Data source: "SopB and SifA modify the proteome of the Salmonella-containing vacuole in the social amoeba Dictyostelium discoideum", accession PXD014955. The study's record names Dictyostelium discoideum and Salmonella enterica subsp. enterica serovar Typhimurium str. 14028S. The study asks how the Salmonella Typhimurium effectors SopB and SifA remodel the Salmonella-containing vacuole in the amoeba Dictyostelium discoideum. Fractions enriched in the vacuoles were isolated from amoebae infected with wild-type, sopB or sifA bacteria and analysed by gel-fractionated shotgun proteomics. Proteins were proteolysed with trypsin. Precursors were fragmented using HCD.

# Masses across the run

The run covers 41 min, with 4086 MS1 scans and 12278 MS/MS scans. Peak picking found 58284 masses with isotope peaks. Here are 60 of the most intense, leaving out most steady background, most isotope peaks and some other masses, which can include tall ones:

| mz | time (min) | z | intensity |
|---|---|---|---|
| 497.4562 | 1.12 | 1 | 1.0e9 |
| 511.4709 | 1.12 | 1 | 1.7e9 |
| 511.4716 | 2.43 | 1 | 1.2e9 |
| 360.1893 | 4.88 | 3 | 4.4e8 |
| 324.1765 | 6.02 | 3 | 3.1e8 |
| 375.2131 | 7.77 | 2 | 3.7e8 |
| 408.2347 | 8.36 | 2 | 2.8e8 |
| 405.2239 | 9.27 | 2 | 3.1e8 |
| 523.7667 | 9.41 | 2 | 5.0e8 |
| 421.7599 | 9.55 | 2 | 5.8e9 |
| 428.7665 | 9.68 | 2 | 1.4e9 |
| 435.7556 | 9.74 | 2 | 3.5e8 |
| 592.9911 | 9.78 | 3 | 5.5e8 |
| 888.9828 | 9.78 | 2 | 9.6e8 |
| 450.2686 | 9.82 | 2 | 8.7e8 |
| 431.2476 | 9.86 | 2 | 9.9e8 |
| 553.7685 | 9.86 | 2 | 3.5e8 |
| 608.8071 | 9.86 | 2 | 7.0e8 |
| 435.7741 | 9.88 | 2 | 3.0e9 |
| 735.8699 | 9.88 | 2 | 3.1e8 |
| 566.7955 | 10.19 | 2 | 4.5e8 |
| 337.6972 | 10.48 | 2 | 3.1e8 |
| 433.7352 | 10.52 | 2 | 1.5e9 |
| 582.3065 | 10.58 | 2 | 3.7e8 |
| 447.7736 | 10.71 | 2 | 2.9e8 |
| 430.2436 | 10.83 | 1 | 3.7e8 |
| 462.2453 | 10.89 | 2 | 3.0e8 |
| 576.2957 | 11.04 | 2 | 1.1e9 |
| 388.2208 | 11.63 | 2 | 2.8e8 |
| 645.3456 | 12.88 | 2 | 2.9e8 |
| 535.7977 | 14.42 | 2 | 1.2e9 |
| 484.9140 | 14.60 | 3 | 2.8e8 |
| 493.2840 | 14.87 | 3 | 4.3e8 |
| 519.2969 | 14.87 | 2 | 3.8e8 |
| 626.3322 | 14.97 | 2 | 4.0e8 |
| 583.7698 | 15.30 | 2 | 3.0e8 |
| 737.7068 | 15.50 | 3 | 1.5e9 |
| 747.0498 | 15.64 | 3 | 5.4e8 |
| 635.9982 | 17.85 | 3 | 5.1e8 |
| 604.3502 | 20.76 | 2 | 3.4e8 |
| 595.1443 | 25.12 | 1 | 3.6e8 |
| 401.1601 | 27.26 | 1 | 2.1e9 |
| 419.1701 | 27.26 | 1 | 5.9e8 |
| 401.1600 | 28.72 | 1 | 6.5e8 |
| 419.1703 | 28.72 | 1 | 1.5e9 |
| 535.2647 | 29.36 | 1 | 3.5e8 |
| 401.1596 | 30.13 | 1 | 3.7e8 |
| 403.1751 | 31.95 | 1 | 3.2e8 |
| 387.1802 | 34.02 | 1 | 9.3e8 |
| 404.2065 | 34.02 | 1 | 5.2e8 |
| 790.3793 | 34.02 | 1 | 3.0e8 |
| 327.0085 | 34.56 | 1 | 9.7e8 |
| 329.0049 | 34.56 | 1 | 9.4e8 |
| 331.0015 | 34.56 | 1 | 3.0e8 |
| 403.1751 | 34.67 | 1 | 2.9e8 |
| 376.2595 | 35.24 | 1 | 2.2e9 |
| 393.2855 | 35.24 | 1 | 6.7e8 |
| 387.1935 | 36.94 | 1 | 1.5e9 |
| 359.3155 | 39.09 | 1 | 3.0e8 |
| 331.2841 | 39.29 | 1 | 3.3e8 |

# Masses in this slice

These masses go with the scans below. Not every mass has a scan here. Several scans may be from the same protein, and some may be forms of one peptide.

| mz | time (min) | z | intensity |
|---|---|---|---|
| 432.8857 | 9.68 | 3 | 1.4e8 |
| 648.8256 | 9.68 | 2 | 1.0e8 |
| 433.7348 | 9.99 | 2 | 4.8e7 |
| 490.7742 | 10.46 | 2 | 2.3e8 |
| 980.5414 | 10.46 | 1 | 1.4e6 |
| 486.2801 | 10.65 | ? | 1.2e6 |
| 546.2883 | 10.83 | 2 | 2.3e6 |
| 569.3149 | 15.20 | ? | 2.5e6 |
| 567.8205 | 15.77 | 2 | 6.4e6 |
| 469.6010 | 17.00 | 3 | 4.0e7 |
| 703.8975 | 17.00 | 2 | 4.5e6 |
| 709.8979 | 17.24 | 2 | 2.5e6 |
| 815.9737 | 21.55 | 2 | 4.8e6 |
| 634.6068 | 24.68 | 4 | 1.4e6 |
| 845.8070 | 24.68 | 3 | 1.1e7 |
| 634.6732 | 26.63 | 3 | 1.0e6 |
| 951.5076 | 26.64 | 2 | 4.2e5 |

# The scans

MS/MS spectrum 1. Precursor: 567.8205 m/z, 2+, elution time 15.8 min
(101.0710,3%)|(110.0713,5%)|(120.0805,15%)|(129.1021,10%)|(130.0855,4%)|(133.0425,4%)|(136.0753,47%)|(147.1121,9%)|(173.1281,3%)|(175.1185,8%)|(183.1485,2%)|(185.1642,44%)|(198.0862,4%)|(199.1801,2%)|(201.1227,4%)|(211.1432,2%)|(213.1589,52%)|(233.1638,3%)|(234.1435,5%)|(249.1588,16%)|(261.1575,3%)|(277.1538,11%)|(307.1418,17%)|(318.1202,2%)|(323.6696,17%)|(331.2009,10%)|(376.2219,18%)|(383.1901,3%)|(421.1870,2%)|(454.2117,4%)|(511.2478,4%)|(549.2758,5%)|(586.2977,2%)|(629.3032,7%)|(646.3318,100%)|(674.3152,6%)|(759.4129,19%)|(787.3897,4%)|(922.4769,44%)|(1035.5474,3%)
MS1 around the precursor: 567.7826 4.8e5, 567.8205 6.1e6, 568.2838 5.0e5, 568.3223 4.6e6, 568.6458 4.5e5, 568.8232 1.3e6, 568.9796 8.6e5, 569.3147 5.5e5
Shortlist:
* VLYLPTLC[Carbamidomethyl]R (near certain, 99%)
Fragment annotation: 133.0425 imm(C(cam)), 136.0753 imm(Y), 175.1185 y1, 183.1485 internal LP-CO, 185.1642 a2, 211.1432 internal LP, 213.1589 b2, 249.1588 internal LY-CO, 277.1538 internal LY, 318.1202 y2-NH3, 323.6696 y5++, 376.2219 b3, 549.2758 y4, 629.3032 y5-NH3, 646.3318 y5, 759.4129 y6, 922.4769 y7

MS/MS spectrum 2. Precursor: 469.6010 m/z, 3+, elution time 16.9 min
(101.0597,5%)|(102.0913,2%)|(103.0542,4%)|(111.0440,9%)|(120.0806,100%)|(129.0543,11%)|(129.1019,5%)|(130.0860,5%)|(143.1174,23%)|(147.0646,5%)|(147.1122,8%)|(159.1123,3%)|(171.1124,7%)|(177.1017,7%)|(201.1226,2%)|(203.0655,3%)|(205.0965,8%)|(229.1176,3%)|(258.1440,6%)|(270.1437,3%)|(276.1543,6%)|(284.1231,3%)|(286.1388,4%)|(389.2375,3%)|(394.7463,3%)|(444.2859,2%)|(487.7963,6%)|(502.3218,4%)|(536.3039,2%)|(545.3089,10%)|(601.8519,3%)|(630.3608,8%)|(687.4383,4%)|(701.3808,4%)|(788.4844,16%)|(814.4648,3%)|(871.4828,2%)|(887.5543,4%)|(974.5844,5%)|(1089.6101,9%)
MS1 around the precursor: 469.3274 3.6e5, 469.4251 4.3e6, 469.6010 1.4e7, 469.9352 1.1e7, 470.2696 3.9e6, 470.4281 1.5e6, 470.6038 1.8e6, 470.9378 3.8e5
Shortlist:
* FGIDSVTK[Carbamidomethyl]LIEK (very likely, 90%)
Fragment annotation: 120.0806 imm(F), 129.1019 y1-H2O, 130.0860 y1-NH3, 143.1174 internal GI-CO, 147.1122 y1, 171.1124 internal GI, 177.1017 a2, 201.1226 internal VT, 203.0655 internal DS, 205.0965 b2, 229.1176 internal ID, 258.1440 y2-H2O, 276.1543 y2, 286.1388 internal GID, 389.2375 y3, 394.7463 y6++, 487.7963 y8++, 502.3218 y4, 536.3039 y9-H2O++, 545.3089 y9++, 601.8519 y10++, 630.3608 y11++, 687.4383 y5, 788.4844 y6, 887.5543 y7, 974.5844 y8, 1089.6101 y9

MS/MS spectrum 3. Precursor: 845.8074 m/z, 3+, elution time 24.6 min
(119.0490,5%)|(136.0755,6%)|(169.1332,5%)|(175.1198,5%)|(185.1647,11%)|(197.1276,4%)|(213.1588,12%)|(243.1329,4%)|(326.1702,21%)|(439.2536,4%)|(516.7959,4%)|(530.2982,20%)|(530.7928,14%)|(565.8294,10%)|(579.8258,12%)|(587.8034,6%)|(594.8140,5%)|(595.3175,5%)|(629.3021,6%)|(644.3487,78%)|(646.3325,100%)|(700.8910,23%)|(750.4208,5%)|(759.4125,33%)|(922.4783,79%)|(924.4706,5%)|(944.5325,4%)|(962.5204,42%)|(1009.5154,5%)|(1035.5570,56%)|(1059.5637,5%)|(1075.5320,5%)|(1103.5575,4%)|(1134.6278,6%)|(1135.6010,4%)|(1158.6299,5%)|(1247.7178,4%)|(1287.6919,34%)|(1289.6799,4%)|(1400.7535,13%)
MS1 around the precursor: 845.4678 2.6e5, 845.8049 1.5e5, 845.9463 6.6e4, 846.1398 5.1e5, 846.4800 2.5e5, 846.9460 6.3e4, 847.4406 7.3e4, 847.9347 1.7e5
Shortlist:
* LVVIAHDVDPVELVLYLPTLC[Carbamidomethyl]R picked at isotope +1 (near certain, 99%)
Fragment annotation: 136.0755 imm(Y), 169.1332 internal PV-CO, 175.1198 y1, 185.1647 a2, 197.1276 internal PV, 213.1588 b2, 243.1329 internal EL, 326.1702 internal PVE, 439.2536 internal PVEL, 530.2982 b10++, 579.8258 b11++, 629.3021 y5-NH3, 644.3487 b12++, 646.3325 y5, 700.8910 b13++, 750.4208 b14++, 759.4125 y6, 922.4783 y7, 944.5325 b9-H2O, 962.5204 b9, 1035.5570 y8, 1059.5637 b10, 1134.6278 y9, 1158.6299 b11, 1247.7178 y10, 1287.6919 b12, 1400.7535 b13

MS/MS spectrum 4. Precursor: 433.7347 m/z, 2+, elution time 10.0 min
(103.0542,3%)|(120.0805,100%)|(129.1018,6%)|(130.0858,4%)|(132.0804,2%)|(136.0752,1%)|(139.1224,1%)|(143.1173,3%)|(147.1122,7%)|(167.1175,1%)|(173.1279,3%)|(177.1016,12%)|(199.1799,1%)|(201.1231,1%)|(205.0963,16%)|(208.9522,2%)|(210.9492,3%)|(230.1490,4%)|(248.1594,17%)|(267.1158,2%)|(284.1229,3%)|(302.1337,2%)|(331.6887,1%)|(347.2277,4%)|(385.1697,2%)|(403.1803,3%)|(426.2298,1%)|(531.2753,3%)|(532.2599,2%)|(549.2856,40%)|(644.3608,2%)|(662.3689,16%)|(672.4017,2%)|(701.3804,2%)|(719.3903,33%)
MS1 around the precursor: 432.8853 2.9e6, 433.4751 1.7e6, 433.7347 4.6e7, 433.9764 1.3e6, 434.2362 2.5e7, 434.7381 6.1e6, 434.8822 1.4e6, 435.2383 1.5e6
Relative to scan 2, the neutral mass is about 540.33 Da lighter. Recurring here: that scan's b2 and y1. Moved by the same mass, divided by the ion's charge: scan 2's y6 to 248.1594 (y2 here), y7 to 347.2277 (y3 here), y9 to 549.2856 (y5 here), y10++ to 331.6887 (y6++ here).
Shortlist:
* FGIDSVTK (near certain, 99%)
Fragment annotation: 120.0805 imm(F), 129.1018 y1-H2O, 130.0858 y1-NH3, 147.1122 y1, 173.1279 internal VT-CO, 177.1016 a2, 201.1231 internal VT, 205.0963 b2, 230.1490 y2-H2O, 248.1594 y2, 284.1229 internal DSV-H2O, 302.1337 internal DSV, 331.6887 y6++, 347.2277 y3, 403.1803 internal DSVT, 531.2753 y5-H2O, 532.2599 y5-NH3, 549.2856 y5, 644.3608 y6-H2O, 662.3689 y6, 701.3804 y7-H2O, 719.3903 y7

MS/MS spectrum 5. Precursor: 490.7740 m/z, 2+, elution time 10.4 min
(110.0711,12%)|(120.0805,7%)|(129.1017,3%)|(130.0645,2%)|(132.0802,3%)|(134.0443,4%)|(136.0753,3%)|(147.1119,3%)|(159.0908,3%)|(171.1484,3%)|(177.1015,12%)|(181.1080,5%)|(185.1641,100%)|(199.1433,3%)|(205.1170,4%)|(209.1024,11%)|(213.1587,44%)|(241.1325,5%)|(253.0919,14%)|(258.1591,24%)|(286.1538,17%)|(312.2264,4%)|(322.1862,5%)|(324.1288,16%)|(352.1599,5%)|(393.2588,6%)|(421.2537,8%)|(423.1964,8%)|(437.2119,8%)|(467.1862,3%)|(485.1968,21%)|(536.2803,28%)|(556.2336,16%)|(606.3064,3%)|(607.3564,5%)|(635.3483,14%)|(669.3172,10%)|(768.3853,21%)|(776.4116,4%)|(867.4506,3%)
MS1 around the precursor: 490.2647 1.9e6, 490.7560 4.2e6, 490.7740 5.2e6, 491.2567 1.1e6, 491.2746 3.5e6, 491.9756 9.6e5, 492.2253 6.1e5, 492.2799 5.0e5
Shortlist:
* LVVIAHDVD (near certain, 99%)
Fragment annotation: 110.0711 imm(H), 134.0443 y1, 171.1484 internal VV-CO, 181.1080 internal AH-CO, 185.1641 a2, 199.1433 internal VV, 209.1024 internal AH, 213.1587 b2, 253.0919 internal HD, 312.2264 b3, 322.1862 internal IAH, 324.1288 internal AHD, 352.1599 internal HDV, 421.2537 internal VIAH, 423.1964 internal AHDV, 437.2119 internal IAHD, 467.1862 y4-H2O, 485.1968 y4, 556.2336 y5, 669.3172 y6, 768.3853 y7, 867.4506 y8

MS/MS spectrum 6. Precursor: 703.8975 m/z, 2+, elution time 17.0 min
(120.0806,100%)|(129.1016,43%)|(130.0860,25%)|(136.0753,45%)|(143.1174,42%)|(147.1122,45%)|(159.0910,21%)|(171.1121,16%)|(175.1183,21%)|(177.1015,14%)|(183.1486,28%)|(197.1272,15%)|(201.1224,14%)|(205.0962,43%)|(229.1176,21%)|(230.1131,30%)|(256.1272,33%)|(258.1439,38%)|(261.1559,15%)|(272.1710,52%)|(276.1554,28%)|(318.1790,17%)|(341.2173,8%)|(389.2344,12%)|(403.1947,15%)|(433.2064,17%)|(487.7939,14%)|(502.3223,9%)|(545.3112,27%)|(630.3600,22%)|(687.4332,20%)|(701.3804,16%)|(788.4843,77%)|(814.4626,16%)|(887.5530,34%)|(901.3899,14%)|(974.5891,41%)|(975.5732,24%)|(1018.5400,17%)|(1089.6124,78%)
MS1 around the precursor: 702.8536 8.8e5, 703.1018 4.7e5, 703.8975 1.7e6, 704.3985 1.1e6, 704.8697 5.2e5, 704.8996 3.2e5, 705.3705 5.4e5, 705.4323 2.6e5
The same neutral mass as scan 2, at another charge and at about the same time. Shared peaks include that scan's y5, y6, y7, y8, y8++, y9, y9++ and y11++.
Shortlist:
* FGIDSVTK[Carbamidomethyl]LIEK (very likely, 90%)
Fragment annotation: 120.0806 imm(F), 129.1016 y1-H2O, 130.0860 y1-NH3, 143.1174 internal GI-CO, 147.1122 y1, 171.1121 internal GI, 177.1015 a2, 201.1224 internal VT, 205.0962 b2, 229.1176 internal ID, 258.1439 y2-H2O, 276.1554 y2, 318.1790 b3, 389.2344 y3, 433.2064 b4, 487.7939 y8++, 502.3223 y4, 545.3112 y9++, 630.3600 y11++, 687.4332 y5, 788.4843 y6, 887.5530 y7, 974.5891 y8, 1018.5400 b9, 1089.6124 y9

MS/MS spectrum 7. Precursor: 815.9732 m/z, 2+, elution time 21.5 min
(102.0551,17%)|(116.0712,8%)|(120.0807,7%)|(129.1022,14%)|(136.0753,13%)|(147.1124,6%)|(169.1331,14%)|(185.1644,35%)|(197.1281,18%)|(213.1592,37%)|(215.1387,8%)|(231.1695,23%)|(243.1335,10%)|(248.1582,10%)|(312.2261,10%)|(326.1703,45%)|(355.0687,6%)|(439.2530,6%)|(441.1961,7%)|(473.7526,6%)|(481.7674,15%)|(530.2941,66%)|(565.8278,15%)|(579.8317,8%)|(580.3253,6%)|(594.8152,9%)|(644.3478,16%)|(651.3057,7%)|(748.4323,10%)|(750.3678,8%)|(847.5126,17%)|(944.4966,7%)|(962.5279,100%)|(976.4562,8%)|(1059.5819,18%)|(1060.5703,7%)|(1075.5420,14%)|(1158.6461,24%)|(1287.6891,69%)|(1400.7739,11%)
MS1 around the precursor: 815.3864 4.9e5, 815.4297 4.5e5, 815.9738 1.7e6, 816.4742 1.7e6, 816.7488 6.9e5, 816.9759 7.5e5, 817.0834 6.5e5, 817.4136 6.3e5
Shortlist:
* LVVIAHDVDPVELVL (near certain, 99%)
Fragment annotation: 102.0551 imm(E), 169.1331 internal PV-CO, 185.1644 a2, 197.1281 internal PV, 213.1592 b2, 215.1387 internal EL-CO, 231.1695 y2, 243.1335 internal EL, 312.2261 b3, 326.1703 internal PVE, 439.2530 internal PVEL, 441.1961 internal DPVE, 481.7674 b9++, 530.2941 b10++, 579.8317 b11++, 594.8152 y11-H2O++, 644.3478 b12++, 748.4323 b7, 962.5279 b9, 1059.5819 b10, 1158.6461 b11, 1287.6891 b12, 1400.7739 b13

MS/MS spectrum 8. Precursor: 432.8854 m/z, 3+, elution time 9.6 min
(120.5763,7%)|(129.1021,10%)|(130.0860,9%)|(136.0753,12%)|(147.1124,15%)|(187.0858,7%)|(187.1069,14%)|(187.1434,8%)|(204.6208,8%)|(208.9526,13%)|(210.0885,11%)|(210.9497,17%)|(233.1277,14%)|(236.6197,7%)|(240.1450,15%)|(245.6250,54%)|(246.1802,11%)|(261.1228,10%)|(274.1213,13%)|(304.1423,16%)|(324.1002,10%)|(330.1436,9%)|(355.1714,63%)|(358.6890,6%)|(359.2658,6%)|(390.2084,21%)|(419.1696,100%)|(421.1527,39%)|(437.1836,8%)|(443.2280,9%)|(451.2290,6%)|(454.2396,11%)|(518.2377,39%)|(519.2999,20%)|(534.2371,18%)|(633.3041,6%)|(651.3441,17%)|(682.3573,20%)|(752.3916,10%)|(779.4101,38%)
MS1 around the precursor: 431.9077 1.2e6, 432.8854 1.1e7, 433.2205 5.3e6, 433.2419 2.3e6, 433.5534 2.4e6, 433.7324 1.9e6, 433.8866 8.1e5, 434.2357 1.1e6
Shortlist:
* RM[Oxidation]DVPYC[Carbamidomethyl]IVK (near certain, 99%)
Fragment annotation: 129.1021 y1-H2O, 130.0860 y1-NH3, 136.0753 imm(Y), 147.1124 y1, 210.0885 b3++, 233.1277 internal PY-CO, 240.1450 b2-CH4SO, 246.1802 y2, 261.1228 internal PY, 274.1213 internal C[Carbamidomethyl]I, 304.1423 b2, 324.1002 internal YC[Carbamidomethyl], 355.1714 b3-CH4SO, 359.2658 y3, 390.2084 y6++, 419.1696 b3, 421.1527 internal PYC[Carbamidomethyl], 437.1836 internal YC[Carbamidomethyl]I, 454.2396 b4-CH4SO, 518.2377 b4, 519.2999 y4, 534.2371 internal PYC[Carbamidomethyl]I, 633.3041 internal PYC[Carbamidomethyl]IV, 682.3573 y5, 779.4101 y6

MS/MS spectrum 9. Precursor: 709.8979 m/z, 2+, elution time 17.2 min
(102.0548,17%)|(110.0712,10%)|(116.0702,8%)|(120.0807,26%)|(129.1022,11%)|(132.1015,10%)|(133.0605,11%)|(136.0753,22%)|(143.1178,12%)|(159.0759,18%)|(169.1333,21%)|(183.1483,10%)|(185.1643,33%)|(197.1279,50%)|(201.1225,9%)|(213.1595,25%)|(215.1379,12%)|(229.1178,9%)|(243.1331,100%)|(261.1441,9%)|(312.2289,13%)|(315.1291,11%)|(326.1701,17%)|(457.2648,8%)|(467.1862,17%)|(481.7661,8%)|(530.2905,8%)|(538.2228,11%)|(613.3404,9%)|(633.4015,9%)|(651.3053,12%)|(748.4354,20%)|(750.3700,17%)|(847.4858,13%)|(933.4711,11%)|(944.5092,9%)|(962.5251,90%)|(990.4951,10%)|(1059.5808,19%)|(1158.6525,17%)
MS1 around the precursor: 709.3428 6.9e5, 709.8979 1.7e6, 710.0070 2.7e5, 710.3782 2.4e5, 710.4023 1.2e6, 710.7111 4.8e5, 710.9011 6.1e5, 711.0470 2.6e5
Against scan 7, this peptide measures about 212.15 Da lighter. The peaks in common include scan 7's b2, b3, b7, b9, b9++, b10, b10++ and b11.
Shortlist:
* LVVIAHDVDPVEL (near certain, 99%)
Fragment annotation: 102.0548 imm(E), 110.0712 imm(H), 132.1015 y1, 169.1333 internal PV-CO, 185.1643 a2, 197.1279 internal PV, 201.1225 internal VE-CO, 213.1595 b2, 229.1178 internal VE, 243.1331 y2-H2O, 261.1441 y2, 312.2289 b3, 326.1701 internal PVE, 457.2648 y4, 467.1862 internal HDVD, 481.7661 b9++, 530.2905 b10++, 633.4015 b6, 748.4354 b7, 944.5092 b9-H2O, 962.5251 b9, 1059.5808 b10, 1158.6525 b11

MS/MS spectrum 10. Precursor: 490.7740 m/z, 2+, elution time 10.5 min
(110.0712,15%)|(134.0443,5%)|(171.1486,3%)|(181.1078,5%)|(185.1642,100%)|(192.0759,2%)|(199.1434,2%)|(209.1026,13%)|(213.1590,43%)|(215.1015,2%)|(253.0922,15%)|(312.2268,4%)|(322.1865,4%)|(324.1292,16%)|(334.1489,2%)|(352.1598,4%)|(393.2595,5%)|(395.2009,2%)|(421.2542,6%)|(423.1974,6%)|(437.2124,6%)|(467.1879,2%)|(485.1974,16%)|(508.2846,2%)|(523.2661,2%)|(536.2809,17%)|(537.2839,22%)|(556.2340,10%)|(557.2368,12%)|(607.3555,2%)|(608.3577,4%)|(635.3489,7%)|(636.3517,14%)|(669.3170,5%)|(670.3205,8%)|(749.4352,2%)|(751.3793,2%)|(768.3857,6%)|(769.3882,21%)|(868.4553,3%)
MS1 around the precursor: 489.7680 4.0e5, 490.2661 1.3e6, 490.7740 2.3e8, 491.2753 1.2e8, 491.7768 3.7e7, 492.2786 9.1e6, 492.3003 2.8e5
Same precursor as scan 5 and at about the same time. The peaks in common include scan 5's b2, b3, y1, y4, y5, y6 and y7.
Shortlist:
* LVVIAHDVD (near certain, 99%)
Fragment annotation: 110.0712 imm(H), 134.0443 y1, 171.1486 internal VV-CO, 181.1078 internal AH-CO, 185.1642 a2, 199.1434 internal VV, 209.1026 internal AH, 213.1590 b2, 215.1015 y2-H2O, 253.0922 internal HD, 312.2268 b3, 322.1865 internal IAH, 324.1292 internal AHD, 352.1598 internal HDV, 421.2542 internal VIAH, 423.1974 internal AHDV, 437.2124 internal IAHD, 467.1879 y4-H2O, 485.1974 y4, 556.2340 y5, 669.3170 y6, 768.3857 y7

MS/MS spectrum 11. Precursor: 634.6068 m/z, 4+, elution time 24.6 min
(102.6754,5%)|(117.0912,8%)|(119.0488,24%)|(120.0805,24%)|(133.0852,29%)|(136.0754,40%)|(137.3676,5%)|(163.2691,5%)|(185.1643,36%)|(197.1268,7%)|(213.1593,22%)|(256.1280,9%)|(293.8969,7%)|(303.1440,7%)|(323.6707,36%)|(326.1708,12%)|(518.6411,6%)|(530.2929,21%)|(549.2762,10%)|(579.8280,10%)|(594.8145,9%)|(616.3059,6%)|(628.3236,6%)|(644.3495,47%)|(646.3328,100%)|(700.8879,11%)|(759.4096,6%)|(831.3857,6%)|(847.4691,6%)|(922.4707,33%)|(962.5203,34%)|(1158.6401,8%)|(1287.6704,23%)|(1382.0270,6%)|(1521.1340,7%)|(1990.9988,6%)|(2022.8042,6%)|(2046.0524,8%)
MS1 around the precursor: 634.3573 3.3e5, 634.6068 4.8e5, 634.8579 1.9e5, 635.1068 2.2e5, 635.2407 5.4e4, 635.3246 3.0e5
Shortlist:
* LVVIAHDVDPVELVLYLPTLC[Carbamidomethyl]R picked at isotope +1 (very likely, 90%)
Fragment annotation: 136.0754 imm(Y), 185.1643 a2, 197.1268 internal PV, 213.1593 b2, 323.6707 y5++, 326.1708 internal PVE, 530.2929 b10++, 549.2762 y4, 579.8280 b11++, 628.3236 y5-H2O, 644.3495 b12++, 646.3328 y5, 700.8879 b13++, 759.4096 y6, 922.4707 y7, 962.5203 b9, 1158.6401 b11, 1287.6704 b12

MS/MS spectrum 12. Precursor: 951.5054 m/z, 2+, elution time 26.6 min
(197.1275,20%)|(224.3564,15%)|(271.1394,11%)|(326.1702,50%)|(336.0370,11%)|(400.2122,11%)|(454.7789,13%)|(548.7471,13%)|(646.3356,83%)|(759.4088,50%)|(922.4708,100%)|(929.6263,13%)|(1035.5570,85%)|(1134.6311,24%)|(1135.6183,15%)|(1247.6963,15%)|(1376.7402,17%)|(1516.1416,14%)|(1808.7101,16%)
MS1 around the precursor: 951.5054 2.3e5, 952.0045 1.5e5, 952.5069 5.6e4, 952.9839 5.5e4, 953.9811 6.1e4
Against scan 1, this peptide measures about 767.37 Da heavier. Shared peaks include scan 1's y5, y6 and y7.
Shortlist:
* DVDPVELVLYLPTLC[Carbamidomethyl]R (very likely, 90%)
Fragment annotation: 197.1275 internal PV, 326.1702 internal PVE, 646.3356 y5, 759.4088 y6, 922.4708 y7, 1035.5570 y8, 1134.6311 y9, 1247.6963 y10, 1376.7402 y11

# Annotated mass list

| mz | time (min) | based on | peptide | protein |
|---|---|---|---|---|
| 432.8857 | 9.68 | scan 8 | RM[Oxidation]DVPYC[Carbamidomethyl]IVK | rpl7a |
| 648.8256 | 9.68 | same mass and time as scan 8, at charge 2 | RM[Oxidation]DVPYC[Carbamidomethyl]IVK | rpl7a |
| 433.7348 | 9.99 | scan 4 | FGIDSVTK | rpl7a |
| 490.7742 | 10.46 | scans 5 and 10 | LVVIAHDVD | rpl7a |
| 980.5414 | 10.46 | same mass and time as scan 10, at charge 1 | LVVIAHDVD | rpl7a |
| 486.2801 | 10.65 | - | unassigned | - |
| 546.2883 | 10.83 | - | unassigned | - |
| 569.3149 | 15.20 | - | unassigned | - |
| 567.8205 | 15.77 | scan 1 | VLYLPTLC[Carbamidomethyl]R | rpl7a |
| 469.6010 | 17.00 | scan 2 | FGIDSVTK[Carbamidomethyl]LIEK | rpl7a |
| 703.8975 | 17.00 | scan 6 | FGIDSVTK[Carbamidomethyl]LIEK | rpl7a |
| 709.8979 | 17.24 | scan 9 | LVVIAHDVDPVEL | rpl7a |
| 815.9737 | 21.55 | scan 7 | LVVIAHDVDPVELVL | rpl7a |
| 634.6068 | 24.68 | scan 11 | LVVIAHDVDPVELVLYLPTLC[Carbamidomethyl]R picked at isotope +1 | rpl7a |
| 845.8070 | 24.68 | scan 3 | LVVIAHDVDPVELVLYLPTLC[Carbamidomethyl]R picked at isotope +1 | rpl7a |
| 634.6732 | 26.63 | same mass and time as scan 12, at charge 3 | DVDPVELVLYLPTLC[Carbamidomethyl]R | rpl7a |
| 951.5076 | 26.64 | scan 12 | DVDPVELVLYLPTLC[Carbamidomethyl]R | rpl7a |

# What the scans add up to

- Scans 1, 2, 3, 4, 5, 6, 7, 8, 9, 10, 11 and 12: 9 peptides of Large ribosomal subunit protein eL8 (rpl7a, Q54ZD1). These scans cover residues 157-168 and 173-204 of its 285 residues.